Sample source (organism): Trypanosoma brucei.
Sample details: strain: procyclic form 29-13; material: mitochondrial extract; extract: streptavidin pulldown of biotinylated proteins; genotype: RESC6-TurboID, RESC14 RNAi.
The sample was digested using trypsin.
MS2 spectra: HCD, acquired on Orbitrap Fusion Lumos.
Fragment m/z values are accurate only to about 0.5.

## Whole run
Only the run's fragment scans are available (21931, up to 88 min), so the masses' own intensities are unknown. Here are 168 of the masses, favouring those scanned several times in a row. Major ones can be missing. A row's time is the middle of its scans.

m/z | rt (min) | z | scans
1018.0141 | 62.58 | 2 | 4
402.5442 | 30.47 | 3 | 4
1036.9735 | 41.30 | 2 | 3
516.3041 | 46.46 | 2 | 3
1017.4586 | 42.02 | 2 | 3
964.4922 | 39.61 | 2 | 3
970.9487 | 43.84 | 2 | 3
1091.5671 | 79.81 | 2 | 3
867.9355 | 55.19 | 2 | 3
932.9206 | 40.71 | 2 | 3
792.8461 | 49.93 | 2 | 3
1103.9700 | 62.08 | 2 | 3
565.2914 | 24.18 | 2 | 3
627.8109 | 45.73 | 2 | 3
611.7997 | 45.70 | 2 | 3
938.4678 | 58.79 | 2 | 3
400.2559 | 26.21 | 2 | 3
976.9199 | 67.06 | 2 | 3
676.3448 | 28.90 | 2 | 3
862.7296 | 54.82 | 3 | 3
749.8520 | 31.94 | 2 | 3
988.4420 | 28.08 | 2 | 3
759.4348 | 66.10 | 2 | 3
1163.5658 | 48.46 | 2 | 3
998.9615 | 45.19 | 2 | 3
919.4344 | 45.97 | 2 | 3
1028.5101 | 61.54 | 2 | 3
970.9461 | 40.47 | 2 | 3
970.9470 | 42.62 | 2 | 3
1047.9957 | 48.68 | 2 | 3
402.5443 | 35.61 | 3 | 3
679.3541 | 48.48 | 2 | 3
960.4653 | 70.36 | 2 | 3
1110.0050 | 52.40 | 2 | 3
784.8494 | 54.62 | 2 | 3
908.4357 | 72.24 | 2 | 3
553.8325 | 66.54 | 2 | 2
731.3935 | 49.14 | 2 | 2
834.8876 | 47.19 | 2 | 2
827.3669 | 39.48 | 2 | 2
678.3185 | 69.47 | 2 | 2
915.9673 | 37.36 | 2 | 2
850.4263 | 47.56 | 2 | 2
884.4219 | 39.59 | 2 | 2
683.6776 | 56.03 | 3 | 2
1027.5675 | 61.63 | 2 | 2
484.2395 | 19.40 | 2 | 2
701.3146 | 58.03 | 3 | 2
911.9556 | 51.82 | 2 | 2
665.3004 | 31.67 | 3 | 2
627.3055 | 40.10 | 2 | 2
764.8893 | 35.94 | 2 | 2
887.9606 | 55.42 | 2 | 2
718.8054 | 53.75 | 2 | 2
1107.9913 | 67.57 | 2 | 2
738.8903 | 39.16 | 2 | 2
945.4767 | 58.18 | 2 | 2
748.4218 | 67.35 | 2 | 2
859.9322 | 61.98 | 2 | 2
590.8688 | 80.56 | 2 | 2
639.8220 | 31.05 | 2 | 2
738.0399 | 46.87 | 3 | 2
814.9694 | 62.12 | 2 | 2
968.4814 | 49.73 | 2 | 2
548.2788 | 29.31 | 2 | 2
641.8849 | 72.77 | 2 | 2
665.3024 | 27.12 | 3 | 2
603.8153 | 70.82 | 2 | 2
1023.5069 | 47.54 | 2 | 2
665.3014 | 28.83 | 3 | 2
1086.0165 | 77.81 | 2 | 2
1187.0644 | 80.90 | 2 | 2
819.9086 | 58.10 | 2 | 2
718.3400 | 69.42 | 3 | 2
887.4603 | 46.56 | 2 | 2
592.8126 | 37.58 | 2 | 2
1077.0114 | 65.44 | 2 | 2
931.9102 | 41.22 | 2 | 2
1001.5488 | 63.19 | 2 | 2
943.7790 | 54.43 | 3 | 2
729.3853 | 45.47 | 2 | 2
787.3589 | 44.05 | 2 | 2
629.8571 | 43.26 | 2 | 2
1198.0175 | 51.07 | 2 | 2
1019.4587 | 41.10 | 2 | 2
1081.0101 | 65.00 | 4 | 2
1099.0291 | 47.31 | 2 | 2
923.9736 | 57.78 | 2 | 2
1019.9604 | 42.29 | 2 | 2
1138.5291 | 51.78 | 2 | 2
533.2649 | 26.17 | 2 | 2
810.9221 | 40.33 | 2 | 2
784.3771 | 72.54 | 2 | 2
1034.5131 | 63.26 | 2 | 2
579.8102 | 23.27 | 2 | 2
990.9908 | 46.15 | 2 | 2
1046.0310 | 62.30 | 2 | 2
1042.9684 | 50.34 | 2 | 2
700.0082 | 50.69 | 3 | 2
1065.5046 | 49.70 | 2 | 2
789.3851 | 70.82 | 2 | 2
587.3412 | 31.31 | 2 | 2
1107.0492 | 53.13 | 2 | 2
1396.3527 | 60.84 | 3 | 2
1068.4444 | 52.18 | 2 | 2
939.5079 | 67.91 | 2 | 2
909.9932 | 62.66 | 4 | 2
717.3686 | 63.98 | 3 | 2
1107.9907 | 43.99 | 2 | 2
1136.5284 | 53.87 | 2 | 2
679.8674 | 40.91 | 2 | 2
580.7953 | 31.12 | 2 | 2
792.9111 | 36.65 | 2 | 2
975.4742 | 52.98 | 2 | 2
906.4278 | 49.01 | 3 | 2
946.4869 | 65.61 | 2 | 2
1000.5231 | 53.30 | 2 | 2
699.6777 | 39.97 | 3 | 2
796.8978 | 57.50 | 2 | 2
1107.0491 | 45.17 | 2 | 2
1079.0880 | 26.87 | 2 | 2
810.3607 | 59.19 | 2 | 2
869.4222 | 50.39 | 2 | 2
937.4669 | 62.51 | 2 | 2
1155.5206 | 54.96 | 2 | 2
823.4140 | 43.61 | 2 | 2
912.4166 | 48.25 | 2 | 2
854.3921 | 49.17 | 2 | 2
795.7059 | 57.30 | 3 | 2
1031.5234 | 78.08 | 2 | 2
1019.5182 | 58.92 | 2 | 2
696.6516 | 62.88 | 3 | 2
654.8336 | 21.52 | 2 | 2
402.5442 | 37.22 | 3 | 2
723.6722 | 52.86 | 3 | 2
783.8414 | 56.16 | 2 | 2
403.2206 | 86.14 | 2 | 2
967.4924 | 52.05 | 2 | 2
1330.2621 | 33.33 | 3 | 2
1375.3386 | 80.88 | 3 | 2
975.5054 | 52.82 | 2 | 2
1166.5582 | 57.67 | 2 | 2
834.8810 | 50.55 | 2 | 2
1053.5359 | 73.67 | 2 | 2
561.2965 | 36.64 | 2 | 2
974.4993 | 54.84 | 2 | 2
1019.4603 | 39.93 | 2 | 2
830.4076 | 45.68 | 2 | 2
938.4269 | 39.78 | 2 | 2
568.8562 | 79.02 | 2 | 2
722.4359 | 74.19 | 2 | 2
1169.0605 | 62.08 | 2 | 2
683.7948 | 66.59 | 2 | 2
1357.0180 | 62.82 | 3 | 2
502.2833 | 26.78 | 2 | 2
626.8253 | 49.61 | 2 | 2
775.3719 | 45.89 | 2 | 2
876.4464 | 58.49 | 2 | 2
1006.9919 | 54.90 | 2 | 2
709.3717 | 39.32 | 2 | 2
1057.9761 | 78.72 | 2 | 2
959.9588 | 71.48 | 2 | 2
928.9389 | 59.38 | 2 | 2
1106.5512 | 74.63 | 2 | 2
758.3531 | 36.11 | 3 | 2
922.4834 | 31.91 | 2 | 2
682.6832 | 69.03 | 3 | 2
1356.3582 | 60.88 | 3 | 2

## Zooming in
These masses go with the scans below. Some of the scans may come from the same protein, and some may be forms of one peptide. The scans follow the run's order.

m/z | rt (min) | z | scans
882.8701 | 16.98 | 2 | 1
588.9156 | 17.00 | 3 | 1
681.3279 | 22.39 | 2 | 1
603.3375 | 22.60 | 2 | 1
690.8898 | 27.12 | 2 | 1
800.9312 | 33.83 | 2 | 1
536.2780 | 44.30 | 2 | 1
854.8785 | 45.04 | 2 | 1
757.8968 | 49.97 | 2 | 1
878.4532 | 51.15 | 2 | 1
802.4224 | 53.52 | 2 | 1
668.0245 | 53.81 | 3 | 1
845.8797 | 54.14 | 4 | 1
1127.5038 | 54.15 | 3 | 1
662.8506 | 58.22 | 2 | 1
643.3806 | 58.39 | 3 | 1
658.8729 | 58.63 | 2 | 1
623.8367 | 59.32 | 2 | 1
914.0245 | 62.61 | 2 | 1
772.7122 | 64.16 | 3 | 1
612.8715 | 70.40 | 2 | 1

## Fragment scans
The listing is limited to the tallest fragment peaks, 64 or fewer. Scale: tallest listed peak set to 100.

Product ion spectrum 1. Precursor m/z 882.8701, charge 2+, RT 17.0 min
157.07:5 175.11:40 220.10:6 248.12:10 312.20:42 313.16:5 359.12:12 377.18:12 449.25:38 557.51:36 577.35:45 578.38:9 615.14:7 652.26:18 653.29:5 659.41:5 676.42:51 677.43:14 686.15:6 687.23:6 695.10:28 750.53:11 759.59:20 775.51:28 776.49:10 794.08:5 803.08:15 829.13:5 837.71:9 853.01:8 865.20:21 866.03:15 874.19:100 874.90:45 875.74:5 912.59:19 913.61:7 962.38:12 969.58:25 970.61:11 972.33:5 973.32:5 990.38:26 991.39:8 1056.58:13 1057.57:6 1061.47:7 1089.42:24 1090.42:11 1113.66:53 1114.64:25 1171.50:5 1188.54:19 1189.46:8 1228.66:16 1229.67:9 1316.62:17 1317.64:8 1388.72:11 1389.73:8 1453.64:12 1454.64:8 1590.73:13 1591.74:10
Peaks accounted for: 157.07 y1-H2O, 175.11 y1, 220.10 a2, 248.12 b2, 312.20 y2, 359.12 b3-H2O, 377.18 b3, 449.25 y3, 557.51 y10++, 577.35 y4, 578.38 y4 isotope, 615.14 y11++, 652.26 b5, 653.29 b5 isotope, 659.41 y5-NH3, 676.42 y5, 677.43 y5 isotope, 695.10 y12++, 750.53 y13-H2O++, 759.59 y13++, 775.51 y6, 776.49 y6 isotope, 794.08 y14-H2O++, 803.08 y14++, 874.19 prec-H2O++, 912.59 y7, 913.61 y7 isotope, 962.38 a9, 969.58 y8, 970.61 y8 isotope, 972.33 b9-H2O, 973.32 b9-NH3, 990.38 b9, 991.39 b9 isotope, 1056.58 y9, 1057.57 y9 isotope, 1061.47 a10, 1089.42 b10, 1090.42 b10 isotope, 1113.66 y10, 1114.64 y10 isotope, 1171.50 b11-NH3, 1188.54 b11, 1189.46 b11 isotope, 1228.66 y11, 1229.67 y11 isotope, 1316.62 b12, 1317.64 b12 isotope, 1388.72 y12, 1389.73 y12 isotope, 1453.64 b13, 1454.64 b13 isotope, 1590.73 b14, 1591.74 b14 isotope
Best hit: C[Carbamidomethyl]SEC[Carbamidomethyl]DGSGHVVQHHR
Confidence: 99%

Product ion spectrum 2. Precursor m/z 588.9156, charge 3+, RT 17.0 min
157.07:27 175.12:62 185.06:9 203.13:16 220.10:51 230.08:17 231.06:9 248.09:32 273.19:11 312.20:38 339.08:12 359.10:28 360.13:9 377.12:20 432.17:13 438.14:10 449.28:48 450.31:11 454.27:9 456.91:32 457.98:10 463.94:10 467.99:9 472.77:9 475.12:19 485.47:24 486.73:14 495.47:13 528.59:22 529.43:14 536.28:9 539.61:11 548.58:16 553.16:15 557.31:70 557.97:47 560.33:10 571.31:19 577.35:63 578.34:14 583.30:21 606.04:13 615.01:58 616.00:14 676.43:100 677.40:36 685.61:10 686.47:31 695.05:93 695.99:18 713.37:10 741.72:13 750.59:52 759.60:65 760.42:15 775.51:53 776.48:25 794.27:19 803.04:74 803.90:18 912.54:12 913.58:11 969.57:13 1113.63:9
The same neutral mass as scan 1, in a different charge state and at about the same time. Recurring here: that scan's y7, y8, y10, y10++, y11++, y12++, y13++ and y14++.
Peaks accounted for: 175.12 y1, 220.10 a2, 230.08 b2-H2O, 248.09 b2, 312.20 y2, 359.10 b3-H2O, 360.13 b3-H2O isotope, 377.12 b3, 449.28 y3, 450.31 y3 isotope, 456.91 y7++, 485.47 y8++ or b13+++, 486.73 b9-H2O++, 557.31 y10++, 560.33 y4-NH3, 577.35 y4, 578.34 y4 isotope, 615.01 y11++, 676.43 y5, 677.40 y5 isotope, 695.05 y12++, 759.60 y13++, 775.51 y6, 776.48 y6 isotope, 803.04 y14++, 912.54 y7, 969.57 y8, 1113.63 y10
Best hit: C[Carbamidomethyl]SEC[Carbamidomethyl]DGSGHVVQHHR
Confidence: 99%

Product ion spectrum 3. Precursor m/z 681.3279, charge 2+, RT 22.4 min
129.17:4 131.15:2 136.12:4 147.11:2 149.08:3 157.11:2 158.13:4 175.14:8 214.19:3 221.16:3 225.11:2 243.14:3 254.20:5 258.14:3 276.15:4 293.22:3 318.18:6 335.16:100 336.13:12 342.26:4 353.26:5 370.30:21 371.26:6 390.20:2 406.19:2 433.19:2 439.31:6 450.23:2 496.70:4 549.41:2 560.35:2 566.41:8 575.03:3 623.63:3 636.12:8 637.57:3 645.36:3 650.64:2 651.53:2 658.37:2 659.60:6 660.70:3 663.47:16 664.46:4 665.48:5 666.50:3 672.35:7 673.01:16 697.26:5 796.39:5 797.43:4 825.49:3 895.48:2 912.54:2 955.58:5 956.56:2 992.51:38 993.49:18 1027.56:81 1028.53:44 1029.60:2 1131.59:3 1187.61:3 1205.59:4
Peaks accounted for: 157.11 y1-H2O, 158.13 y1-NH3, 175.14 y1, 214.19 b2, 318.18 y2-NH3, 335.16 y2, 342.26 a3, 353.26 b3-NH3, 370.30 b3, 371.26 b3 isotope, 433.19 y3-NH3, 439.31 a4, 549.41 b5-NH3, 566.41 b5, 665.48 b6, 666.50 b6 isotope, 672.35 prec-H2O++, 697.26 y5, 796.39 y6, 825.49 b7, 912.54 b8, 992.51 y8, 993.49 y8 isotope, 1027.56 b9, 1028.53 b9 isotope, 1131.59 y9-NH3, 1187.61 b10
Best hit: VNRPVVC[Carbamidomethyl]SDC[Carbamidomethyl]R
Confidence: 99%

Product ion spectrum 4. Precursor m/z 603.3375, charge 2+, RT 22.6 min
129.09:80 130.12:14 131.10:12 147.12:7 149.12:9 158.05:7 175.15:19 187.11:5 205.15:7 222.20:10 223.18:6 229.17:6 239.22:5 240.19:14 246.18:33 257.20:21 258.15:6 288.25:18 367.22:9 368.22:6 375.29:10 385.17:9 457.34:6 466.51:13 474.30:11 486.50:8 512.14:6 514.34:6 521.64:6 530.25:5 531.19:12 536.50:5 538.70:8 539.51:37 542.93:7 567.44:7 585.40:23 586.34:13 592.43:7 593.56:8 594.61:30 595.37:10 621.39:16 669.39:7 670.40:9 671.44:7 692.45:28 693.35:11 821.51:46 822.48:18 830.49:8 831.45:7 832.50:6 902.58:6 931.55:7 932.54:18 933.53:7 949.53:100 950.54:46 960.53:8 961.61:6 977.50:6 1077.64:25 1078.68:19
Peaks accounted for: 158.05 y1-NH3, 175.15 y1, 239.22 b2-H2O, 240.19 b2-NH3, 246.18 y2, 257.20 b2, 367.22 b3-H2O, 375.29 y3, 385.17 b3, 457.34 y4-NH3, 466.51 y8-H2O++, 474.30 y4, 514.34 b4, 539.51 y9++, 567.44 b5-H2O, 585.40 b5, 594.61 prec-H2O++, 621.39 y5, 692.45 y6, 693.35 y6 isotope, 821.51 y7, 822.48 y7 isotope, 931.55 y8-H2O, 932.54 y8-NH3 or a8, 949.53 y8, 950.54 y8 isotope, 960.53 b8, 961.61 b8 isotope, 1077.64 y9, 1078.68 y9 isotope
Best hit: KKQEAFVEAR
Confidence: 99%

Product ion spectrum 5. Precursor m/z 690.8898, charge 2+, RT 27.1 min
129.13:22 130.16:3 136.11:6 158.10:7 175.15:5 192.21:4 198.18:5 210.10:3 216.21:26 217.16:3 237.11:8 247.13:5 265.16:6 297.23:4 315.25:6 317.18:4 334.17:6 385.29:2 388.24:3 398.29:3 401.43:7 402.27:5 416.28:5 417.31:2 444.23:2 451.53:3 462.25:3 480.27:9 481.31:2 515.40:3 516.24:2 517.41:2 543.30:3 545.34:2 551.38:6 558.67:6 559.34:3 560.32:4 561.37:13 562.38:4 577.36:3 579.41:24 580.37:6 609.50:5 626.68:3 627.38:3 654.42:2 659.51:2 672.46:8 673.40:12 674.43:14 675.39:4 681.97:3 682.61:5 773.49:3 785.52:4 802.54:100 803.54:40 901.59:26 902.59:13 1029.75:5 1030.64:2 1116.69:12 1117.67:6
Peaks accounted for: 129.13 y1-H2O, 237.11 a2, 247.13 b2-H2O, 265.16 b2, 334.17 b3-H2O, 385.29 y4-NH3, 462.25 b4-H2O, 480.27 b4, 481.31 b4 isotope, 515.40 y9++, 551.38 a5, 561.37 b5-H2O, 579.41 b5, 580.37 b5 isotope, 681.97 prec-H2O++, 785.52 y7-NH3, 802.54 y7, 803.54 y7 isotope, 901.59 y8, 902.59 y8 isotope, 1029.75 y9, 1030.64 y9 isotope, 1116.69 y10, 1117.67 y10 isotope
Best hit: YTSKVPFRPTGK
Confidence: 99%

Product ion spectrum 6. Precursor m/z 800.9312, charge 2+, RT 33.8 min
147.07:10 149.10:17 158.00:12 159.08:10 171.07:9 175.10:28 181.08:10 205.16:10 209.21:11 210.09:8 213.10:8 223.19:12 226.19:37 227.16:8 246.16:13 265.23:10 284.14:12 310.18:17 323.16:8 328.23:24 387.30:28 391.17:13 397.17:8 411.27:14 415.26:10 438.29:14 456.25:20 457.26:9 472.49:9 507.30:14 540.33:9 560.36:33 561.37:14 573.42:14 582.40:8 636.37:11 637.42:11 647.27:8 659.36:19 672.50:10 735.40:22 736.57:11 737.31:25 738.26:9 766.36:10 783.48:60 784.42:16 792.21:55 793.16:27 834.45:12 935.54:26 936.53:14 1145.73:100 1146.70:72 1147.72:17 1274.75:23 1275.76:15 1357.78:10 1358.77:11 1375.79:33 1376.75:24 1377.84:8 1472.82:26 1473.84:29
Peaks accounted for: 175.10 y1, 209.21 b2-NH3, 226.19 b2, 310.18 b3-NH3, 438.29 b4-H2O, 456.25 b4, 507.30 y5, 573.42 y11++, 636.37 y6, 735.40 y7, 736.57 y7 isotope, 792.21 prec-H2O++, 834.45 y8, 935.54 y9, 936.53 y9 isotope, 1145.73 y11, 1146.70 y11 isotope, 1274.75 y12, 1275.76 y12 isotope, 1357.78 y13-H2O, 1358.77 y13-NH3, 1375.79 y13, 1376.75 y13 isotope, 1472.82 y14, 1473.84 y14 isotope
Best hit: KPTEPITVVETSSGR
Confidence: 99%

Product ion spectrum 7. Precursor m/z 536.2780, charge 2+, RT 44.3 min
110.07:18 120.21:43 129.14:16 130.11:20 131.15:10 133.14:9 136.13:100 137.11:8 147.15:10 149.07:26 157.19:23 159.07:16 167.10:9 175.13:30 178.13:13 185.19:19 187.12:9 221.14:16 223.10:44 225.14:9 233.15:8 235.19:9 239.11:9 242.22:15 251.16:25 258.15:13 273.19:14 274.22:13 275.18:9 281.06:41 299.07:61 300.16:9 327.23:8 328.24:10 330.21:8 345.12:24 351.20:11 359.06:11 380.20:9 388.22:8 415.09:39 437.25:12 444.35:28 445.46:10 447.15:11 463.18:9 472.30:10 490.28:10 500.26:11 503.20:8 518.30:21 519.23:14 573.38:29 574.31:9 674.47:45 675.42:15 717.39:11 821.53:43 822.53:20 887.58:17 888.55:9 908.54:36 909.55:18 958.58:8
Peaks accounted for: 120.21 imm F, 157.19 y1-H2O, 175.13 y1, 223.10 a2, 233.15 b2-H2O, 251.16 b2, 274.22 y2, 327.23 y3-H2O, 328.24 y3-NH3, 380.20 b3-H2O, 444.35 y4, 445.46 y4 isotope, 573.38 y5, 574.31 y5 isotope, 674.47 y6, 675.42 y6 isotope, 821.53 y7, 822.53 y7 isotope, 908.54 y8, 909.55 y8 isotope
Best hit: YSFTEVAVR
Confidence: 99%

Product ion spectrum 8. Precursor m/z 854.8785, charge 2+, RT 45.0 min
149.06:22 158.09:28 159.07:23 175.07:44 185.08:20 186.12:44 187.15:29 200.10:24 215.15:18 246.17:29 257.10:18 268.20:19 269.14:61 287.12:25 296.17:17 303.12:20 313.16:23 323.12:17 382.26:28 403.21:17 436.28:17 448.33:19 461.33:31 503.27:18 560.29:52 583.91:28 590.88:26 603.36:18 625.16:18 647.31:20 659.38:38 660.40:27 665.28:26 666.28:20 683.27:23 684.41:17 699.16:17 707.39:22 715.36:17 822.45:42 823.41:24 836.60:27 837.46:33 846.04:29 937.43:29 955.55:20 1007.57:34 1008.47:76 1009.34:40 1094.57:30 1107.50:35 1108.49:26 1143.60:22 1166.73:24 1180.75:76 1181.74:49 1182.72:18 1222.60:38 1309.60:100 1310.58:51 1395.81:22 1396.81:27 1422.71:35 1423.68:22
Peaks accounted for: 158.09 a2 or y1-NH3, 175.07 y1, 186.12 b2, 246.17 y2, 269.14 b3-H2O, 287.12 b3, 382.26 b4-H2O, 461.33 y4, 707.39 y6, 822.45 y7, 823.41 y7 isotope, 846.04 prec-H2O++, 937.43 y8, 1008.47 y9, 1009.34 y9 isotope, 1107.50 y10, 1108.49 y10 isotope, 1222.60 y11, 1309.60 y12, 1310.58 y12 isotope, 1422.71 y13, 1423.68 y13 isotope
Best hit: NATLSDVADDMDNTAR
Confidence: 99%

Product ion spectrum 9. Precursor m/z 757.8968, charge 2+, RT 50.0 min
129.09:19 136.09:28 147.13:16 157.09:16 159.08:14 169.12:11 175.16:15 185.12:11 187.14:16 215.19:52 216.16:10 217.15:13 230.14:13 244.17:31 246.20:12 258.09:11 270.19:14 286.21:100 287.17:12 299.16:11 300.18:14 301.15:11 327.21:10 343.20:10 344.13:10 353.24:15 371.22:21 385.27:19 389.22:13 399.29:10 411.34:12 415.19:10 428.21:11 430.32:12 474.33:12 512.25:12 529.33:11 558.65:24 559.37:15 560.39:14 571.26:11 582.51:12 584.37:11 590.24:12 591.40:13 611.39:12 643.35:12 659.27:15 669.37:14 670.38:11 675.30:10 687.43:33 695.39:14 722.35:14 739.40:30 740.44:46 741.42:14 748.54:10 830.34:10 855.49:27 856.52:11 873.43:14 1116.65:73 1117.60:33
Peaks accounted for: 129.09 y1-H2O, 147.13 y1, 187.14 a2, 215.19 b2, 244.17 y2, 286.21 b3, 343.20 y3, 399.29 b4, 430.32 y4, 529.33 y5, 643.35 b6 or y6, 739.40 b7-H2O, 740.44 b7-NH3 or y7-H2O, 855.49 b8-NH3 or y8-NH3, 1116.65 y10, 1117.60 y10 isotope
Best hit: VDAIPFNDNVSVPK
Confidence: 99%

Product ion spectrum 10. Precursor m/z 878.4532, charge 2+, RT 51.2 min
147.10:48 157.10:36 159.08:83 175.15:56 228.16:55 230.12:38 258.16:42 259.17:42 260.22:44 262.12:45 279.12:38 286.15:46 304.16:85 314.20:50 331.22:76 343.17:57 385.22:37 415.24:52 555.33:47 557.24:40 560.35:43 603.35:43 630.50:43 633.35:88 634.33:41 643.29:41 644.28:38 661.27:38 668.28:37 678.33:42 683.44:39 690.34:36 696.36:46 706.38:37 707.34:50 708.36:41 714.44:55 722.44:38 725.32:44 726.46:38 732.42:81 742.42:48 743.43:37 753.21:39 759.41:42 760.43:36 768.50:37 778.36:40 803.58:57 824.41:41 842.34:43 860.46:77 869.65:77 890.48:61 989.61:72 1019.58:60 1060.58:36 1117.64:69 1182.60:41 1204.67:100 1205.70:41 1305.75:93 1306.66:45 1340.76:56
Peaks accounted for: 147.10 y1, 157.10 b2, 260.22 y2, 304.16 b3, 331.22 y3, 678.33 b7-H2O, 696.36 b7, 759.41 y7, 869.65 prec-H2O++, 989.61 y9, 1060.58 y10, 1117.64 y11, 1204.67 y12, 1205.70 y12 isotope, 1305.75 y13, 1306.66 y13 isotope
Best hit: GVFFTSGATESNNIAIK
Confidence: 99%

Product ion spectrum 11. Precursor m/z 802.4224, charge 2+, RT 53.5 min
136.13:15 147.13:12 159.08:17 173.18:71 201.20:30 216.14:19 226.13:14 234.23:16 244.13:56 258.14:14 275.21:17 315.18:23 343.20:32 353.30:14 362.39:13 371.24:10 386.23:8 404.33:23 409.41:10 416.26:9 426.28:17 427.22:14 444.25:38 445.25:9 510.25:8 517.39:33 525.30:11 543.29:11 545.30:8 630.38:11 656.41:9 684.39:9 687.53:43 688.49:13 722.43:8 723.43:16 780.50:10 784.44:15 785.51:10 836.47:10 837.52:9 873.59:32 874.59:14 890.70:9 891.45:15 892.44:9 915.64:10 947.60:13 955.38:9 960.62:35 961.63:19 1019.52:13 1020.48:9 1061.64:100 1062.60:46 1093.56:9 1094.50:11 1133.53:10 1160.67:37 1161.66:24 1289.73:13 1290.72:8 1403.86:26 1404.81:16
Peaks accounted for: 147.13 y1, 159.08 imm W, 173.18 a2, 201.20 b2, 275.21 y3, 315.18 b3, 404.33 y4, 416.26 a4, 426.28 b4-H2O, 444.25 b4, 445.25 b4 isotope, 517.39 y5, 525.30 b5-H2O, 543.29 b5, 630.38 y6, 687.53 y7, 688.49 y7 isotope, 873.59 y8, 874.59 y8 isotope, 960.62 y9, 961.63 y9 isotope, 1061.64 y10, 1062.60 y10 isotope, 1160.67 y11, 1161.66 y11 isotope, 1289.73 y12, 1290.72 y12 isotope, 1403.86 y13, 1404.81 y13 isotope
Best hit: TVNEVTSWGIIEGAK
Confidence: 99%

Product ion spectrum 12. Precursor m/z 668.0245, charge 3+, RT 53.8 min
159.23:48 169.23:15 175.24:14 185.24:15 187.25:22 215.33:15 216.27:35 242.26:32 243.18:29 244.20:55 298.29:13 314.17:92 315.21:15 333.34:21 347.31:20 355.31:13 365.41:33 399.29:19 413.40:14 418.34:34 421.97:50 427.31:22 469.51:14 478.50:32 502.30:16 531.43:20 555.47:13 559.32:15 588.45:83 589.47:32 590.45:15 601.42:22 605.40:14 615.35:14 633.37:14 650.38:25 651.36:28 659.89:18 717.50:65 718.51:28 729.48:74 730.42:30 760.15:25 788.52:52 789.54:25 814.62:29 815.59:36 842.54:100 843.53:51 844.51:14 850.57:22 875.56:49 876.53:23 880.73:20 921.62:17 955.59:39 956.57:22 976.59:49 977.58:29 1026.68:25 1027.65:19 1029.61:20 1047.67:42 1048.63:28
Peaks accounted for: 175.24 y1, 187.25 b3++, 347.31 y3, 355.31 b3-H2O, 365.41 b6++, 418.34 y4, 421.97 b7++, 478.50 b8++, 502.30 b4, 531.43 y5, 555.47 b10-H2O++, 588.45 y6, 589.47 y6 isotope, 601.42 b5, 717.50 y7, 718.51 y7 isotope, 729.48 b6, 730.42 b6 isotope, 788.52 y8, 789.54 y8 isotope, 815.59 y16++, 842.54 b7, 843.53 b7 isotope, 875.56 y9, 876.53 y9 isotope, 955.59 b8, 956.57 b8 isotope, 976.59 y10, 977.58 y10 isotope, 1026.68 b9, 1027.65 b9 isotope, 1029.61 y11-H2O, 1047.67 y11, 1048.63 y11 isotope
Best hit: TRDEVQLLATSAEGLAATR
Confidence: 99%

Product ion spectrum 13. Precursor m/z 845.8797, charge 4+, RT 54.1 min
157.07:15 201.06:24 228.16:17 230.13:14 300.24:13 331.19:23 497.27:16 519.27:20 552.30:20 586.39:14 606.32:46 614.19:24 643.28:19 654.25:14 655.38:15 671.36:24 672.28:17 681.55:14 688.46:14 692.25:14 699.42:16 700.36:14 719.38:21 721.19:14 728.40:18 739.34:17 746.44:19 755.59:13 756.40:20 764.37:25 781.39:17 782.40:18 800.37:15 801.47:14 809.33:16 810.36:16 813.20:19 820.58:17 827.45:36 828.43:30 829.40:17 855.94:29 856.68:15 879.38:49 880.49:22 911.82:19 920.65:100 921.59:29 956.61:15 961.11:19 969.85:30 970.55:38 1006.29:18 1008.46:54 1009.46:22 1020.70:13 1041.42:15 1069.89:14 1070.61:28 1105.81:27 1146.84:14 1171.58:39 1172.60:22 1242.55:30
Peaks accounted for: 157.07 a2, 519.27 y4, 552.30 b5, 586.39 y9++, 606.32 y5, 719.38 y6, 764.37 b7, 820.58 b15++, 855.94 b16++, 879.38 y7, 880.49 y7 isotope, 920.65 b17++, 961.11 b18-H2O++, 1008.46 y8, 1009.46 y8 isotope, 1105.81 b21++, 1171.58 y9, 1172.60 y9 isotope, 1242.55 y10
Best hit: ALETHPDQGGNKEDFAEVAEAYEC[Carbamidomethyl]LSNEEK
Confidence: 99%

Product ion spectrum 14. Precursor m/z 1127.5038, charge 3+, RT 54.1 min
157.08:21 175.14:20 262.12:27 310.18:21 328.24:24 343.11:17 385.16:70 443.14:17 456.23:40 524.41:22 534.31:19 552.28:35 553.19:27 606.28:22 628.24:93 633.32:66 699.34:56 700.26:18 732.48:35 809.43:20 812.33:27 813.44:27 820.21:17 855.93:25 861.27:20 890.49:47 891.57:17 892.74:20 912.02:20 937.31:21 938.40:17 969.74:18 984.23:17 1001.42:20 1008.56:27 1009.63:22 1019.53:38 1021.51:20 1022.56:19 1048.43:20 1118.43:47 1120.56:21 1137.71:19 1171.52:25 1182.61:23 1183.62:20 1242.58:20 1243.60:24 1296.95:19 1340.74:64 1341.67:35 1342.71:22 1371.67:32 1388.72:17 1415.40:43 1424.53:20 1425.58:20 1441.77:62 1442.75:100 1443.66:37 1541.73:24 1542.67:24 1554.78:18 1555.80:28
Same neutral mass as scan 13, at another charge and at about the same time. The peaks in common include that scan's b5, b16++, y5, y8, y9 and y10.
Peaks accounted for: 157.08 a2, 524.41 a5, 534.31 b5-H2O, 552.28 b5, 606.28 y5, 855.93 b16++, 1008.56 y8, 1009.63 y8 isotope, 1120.56 b11, 1171.52 y9, 1242.58 y10, 1371.67 y11, 1415.40 y25++, 1425.58 y12-NH3, 1442.75 y12, 1443.66 y12 isotope, 1541.73 y13, 1542.67 y13 isotope
Best hit: ALETHPDQGGNKEDFAEVAEAYEC[Carbamidomethyl]LSNEEK
Confidence: 90%

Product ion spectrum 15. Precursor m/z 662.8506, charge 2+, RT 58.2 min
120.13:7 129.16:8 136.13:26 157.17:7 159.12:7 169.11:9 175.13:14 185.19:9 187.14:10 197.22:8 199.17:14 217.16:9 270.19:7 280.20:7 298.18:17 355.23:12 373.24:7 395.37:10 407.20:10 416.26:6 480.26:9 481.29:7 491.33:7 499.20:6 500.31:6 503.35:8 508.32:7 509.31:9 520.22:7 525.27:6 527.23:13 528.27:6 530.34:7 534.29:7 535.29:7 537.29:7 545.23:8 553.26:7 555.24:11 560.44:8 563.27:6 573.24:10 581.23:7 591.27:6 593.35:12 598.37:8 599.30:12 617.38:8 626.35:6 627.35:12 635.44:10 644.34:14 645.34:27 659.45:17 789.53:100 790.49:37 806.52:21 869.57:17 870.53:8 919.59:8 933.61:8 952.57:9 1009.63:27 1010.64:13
Peaks accounted for: 120.13 imm F, 136.13 imm Y, 157.17 y1-H2O, 175.13 y1, 199.17 b2-H2O, 217.16 b2, 298.18 b3-H2O, 355.23 b4-H2O, 373.24 b4, 395.37 y7++, 480.26 y4, 508.32 a5, 593.35 y5, 598.37 y11++, 789.53 y7, 790.49 y7 isotope, 952.57 y8, 1009.63 y9, 1010.64 y9 isotope
Best hit: ESVGYPVLSAFR
Confidence: 99%

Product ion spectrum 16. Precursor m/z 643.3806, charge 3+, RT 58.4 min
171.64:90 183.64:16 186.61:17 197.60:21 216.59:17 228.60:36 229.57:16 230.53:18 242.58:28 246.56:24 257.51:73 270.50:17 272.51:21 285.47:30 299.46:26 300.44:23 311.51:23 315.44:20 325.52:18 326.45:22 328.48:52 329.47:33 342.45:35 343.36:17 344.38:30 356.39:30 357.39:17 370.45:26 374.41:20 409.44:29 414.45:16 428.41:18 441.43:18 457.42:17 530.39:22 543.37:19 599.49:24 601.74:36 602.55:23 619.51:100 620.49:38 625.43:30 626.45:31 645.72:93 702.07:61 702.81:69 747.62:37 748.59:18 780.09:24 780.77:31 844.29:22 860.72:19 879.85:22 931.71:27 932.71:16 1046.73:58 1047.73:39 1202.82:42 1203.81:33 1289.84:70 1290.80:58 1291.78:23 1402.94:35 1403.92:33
Peaks accounted for: no ion series assigned
Best hit: no confident match

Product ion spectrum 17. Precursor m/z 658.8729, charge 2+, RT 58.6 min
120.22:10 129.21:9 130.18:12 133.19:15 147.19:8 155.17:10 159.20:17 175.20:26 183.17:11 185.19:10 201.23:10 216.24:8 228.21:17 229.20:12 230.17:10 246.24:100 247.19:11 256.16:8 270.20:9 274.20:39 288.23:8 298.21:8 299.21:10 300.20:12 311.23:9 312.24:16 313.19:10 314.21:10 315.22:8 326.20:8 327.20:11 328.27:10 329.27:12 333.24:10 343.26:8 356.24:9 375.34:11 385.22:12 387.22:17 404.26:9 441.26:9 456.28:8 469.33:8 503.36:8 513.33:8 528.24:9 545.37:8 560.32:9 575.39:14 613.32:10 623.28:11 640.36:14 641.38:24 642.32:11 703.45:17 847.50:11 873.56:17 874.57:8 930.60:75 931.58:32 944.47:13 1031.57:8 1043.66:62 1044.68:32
Peaks accounted for: 175.20 y1, 246.24 a2, 256.16 b2-H2O, 270.20 y2-H2O, 274.20 b2, 288.23 y2, 343.26 y6-H2O++, 375.34 y3, 387.22 b3, 513.33 y10-H2O++, 575.39 y5, 703.45 y6, 873.56 y8, 874.57 y8 isotope, 930.60 y9, 931.58 y9 isotope, 1043.66 y10, 1044.68 y10 isotope
Best hit: C[Carbamidomethyl]LLGGLQSISIR
Confidence: 99%

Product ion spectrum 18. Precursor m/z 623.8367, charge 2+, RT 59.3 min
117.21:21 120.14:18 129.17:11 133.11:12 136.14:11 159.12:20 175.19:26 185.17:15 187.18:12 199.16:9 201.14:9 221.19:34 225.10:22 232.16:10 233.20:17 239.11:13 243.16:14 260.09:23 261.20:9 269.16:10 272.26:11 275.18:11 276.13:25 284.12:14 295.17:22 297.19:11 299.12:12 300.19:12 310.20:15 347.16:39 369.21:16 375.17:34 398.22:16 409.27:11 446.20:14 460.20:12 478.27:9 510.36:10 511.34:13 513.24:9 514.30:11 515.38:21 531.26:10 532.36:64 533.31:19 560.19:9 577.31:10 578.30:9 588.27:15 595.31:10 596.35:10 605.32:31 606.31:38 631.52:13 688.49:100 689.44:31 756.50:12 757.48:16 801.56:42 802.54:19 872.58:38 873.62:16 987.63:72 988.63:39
Peaks accounted for: 120.14 imm F, 175.19 y1, 232.16 a2, 260.09 b2, 347.16 a3, 375.17 b3, 446.20 b4, 515.38 y4-NH3, 531.26 a5, 532.36 y4, 533.31 y4 isotope, 631.52 y5, 688.49 y6, 689.44 y6 isotope, 801.56 y7, 802.54 y7 isotope, 872.58 y8, 873.62 y8 isotope, 987.63 y9, 988.63 y9 isotope
Best hit: VC[Carbamidomethyl]DALGVPLFR
Confidence: 99%

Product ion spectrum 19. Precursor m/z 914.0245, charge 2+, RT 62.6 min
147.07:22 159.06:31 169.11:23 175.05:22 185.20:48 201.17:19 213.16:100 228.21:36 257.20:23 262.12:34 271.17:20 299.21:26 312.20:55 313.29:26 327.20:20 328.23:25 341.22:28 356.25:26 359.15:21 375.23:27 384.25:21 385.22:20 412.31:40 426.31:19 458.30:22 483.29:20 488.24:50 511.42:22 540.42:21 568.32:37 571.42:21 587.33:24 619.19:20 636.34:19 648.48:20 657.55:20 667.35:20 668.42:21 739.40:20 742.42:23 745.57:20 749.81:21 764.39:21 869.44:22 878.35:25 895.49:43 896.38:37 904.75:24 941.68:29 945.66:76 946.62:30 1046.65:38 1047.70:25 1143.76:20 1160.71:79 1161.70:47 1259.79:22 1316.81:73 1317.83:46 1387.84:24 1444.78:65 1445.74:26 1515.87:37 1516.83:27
Peaks accounted for: 147.07 y1, 185.20 a2, 213.16 b2, 262.12 y2, 312.20 b3, 375.23 y3, 412.31 a5, 483.29 a6, 488.24 y4, 511.42 b6, 540.42 a7, 568.32 b7, 587.33 y5, 667.35 b8, 764.39 b9-NH3, 945.66 y8, 946.62 y8 isotope, 1046.65 y9, 1047.70 y9 isotope, 1160.71 y10, 1161.70 y10 isotope, 1259.79 y11, 1316.81 y12, 1317.83 y12 isotope, 1387.84 y13, 1444.78 y14, 1445.74 y14 isotope, 1515.87 y15, 1516.83 y15 isotope
Best hit: VLVAGAGVNTPNFVLLDK
Confidence: 99%

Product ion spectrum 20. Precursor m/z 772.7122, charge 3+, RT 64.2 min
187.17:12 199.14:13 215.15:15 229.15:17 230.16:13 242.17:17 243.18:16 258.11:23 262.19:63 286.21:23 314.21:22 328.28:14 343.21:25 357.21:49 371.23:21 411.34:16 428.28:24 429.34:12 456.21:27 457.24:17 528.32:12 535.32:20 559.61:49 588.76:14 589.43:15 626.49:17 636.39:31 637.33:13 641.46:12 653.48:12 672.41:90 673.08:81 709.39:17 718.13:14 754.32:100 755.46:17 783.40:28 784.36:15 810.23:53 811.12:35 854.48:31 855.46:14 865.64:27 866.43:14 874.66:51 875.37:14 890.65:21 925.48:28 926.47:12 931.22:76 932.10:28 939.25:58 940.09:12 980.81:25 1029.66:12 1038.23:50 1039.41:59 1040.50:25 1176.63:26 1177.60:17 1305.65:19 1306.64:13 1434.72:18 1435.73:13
Peaks accounted for: 242.17 b3, 262.19 y2, 357.21 b4, 456.21 b5, 535.32 y5, 588.76 y11++, 636.39 y6, 637.33 y6 isotope, 653.48 y12++, 718.13 y13++, 783.40 y7, 784.36 y7 isotope, 810.23 y15++, 854.48 y8, 855.46 y8 isotope, 874.66 y16++, 925.48 y9, 926.47 y9 isotope, 931.22 y17++, 980.81 y18++, 1038.23 y19++, 1039.41 y10, 1040.50 y10 isotope, 1176.63 y11, 1177.60 y11 isotope, 1305.65 y12, 1306.64 y12 isotope, 1434.72 y13, 1435.73 y13 isotope
Best hit: AGIDVLEALEEHNAAFTGTDSR
Confidence: 99%

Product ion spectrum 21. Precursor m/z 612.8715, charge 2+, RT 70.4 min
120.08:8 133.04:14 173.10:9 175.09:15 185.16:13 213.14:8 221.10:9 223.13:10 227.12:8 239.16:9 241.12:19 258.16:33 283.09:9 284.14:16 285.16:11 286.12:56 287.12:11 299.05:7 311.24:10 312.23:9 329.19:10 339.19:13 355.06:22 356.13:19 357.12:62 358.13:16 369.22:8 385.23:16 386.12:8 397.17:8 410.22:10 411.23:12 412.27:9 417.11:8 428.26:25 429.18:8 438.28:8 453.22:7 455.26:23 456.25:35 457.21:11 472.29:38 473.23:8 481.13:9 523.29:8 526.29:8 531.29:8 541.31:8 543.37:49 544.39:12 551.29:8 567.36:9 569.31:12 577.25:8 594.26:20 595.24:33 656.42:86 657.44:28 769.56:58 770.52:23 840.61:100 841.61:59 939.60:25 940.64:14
Peaks accounted for: 173.10 b2, 175.09 y1, 258.16 a3, 286.12 b3, 385.23 b4, 428.26 a5, 438.28 b5-H2O, 455.26 y4-NH3, 456.25 b5, 457.21 b5 isotope, 472.29 y4, 473.23 y4 isotope, 526.29 y5-NH3, 541.31 a6, 543.37 y5, 544.39 y5 isotope, 551.29 b6-H2O, 569.31 b6, 656.42 y6, 657.44 y6 isotope, 769.56 y7, 770.52 y7 isotope, 840.61 y8, 841.61 y8 isotope, 939.60 y9, 940.64 y9 isotope
Best hit: N[Deamidated]GLVAIIAPSLR
Confidence: 99%

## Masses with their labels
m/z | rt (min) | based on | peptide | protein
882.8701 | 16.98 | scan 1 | C[Carbamidomethyl]SEC[Carbamidomethyl]DGSGHVVQHHR | Chaperone protein DNAJ, putative (Q38DE1)
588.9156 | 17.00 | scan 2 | C[Carbamidomethyl]SEC[Carbamidomethyl]DGSGHVVQHHR | Chaperone protein DNAJ, putative (Q38DE1)
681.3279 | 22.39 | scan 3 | VNRPVVC[Carbamidomethyl]SDC[Carbamidomethyl]R | Chaperone protein DNAJ, putative (Q38DE1)
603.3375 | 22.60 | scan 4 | KKQEAFVEAR | Tb08.5H5.450
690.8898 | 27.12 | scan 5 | YTSKVPFRPTGK | 40S ribosomal protein S26 (Q384J9)
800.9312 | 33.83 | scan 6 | KPTEPITVVETSSGR | Uncharacterized protein (Q38A76)
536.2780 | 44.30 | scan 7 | YSFTEVAVR | Tb03.30P12.620
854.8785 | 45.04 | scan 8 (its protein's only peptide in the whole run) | NATLSDVADDMDNTAR | Tb04.1H19.400 (rests on one peptide)
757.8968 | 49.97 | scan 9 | VDAIPFNDNVSVPK | Uncharacterized protein (Q38A76)
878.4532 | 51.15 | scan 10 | GVFFTSGATESNNIAIK | cysteine desulfurase (Q386Y7)
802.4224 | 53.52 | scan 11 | TVNEVTSWGIIEGAK | Tb05.28F8.480
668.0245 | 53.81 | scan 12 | TRDEVQLLATSAEGLAATR | Tb05.28F8.480
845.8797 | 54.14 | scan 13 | ALETHPDQGGNKEDFAEVAEAYEC[Carbamidomethyl]LSNEEK | Chaperone protein DNAJ, putative (Q38DE1)
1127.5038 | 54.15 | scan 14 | ALETHPDQGGNKEDFAEVAEAYEC[Carbamidomethyl]LSNEEK | Chaperone protein DNAJ, putative (Q38DE1)
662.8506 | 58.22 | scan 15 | ESVGYPVLSAFR | Tb05.28F8.480
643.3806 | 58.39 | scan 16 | unknown | -
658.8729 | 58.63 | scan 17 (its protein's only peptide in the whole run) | C[Carbamidomethyl]LLGGLQSISIR | Tb08.26E13.480 (rests on one peptide)
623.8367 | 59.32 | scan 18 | VC[Carbamidomethyl]DALGVPLFR | Tb08.5H5.450
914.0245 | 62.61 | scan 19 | VLVAGAGVNTPNFVLLDK | Tb03.30P12.620
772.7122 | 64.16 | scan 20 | AGIDVLEALEEHNAAFTGTDSR | Tb03.30P12.620
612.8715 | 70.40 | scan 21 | N[Deamidated]GLVAIIAPSLR | Tb08.5H5.450

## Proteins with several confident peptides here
- Scans 1, 2, 3, 13 and 14: 3 peptides of Chaperone protein DNAJ, putative (Tb09.211.3680, Q38DE1). These scans cover residues 63-92, 171-181 and 194-208 of its 451 residues.
- Scans 4, 18 and 21: 3 peptides of REH2 DRSM domain-containing protein (Tb08.5H5.450, Q57UJ4). These scans cover residues 201-211, 662-671 and 689-700 of its 1048 residues.
- Scans 6 and 9: 2 peptides of Uncharacterized protein (Tb10.6k15.1450, Q38A76). These scans cover residues 39-52 and 113-127 of its 169 residues.
- Scans 7, 19 and 20: 3 peptides of ATP-grasp domain-containing protein (Tb03.30P12.620, Q57ZC5). These scans cover residues 247-255, 288-309 and 320-337 of its 771 residues.
- Scans 11, 12 and 15: 3 peptides of Rhodanese domain-containing protein (Tb05.28F8.480, Q57W37). These scans cover residues 114-132, 199-210 and 265-279 of its 504 residues.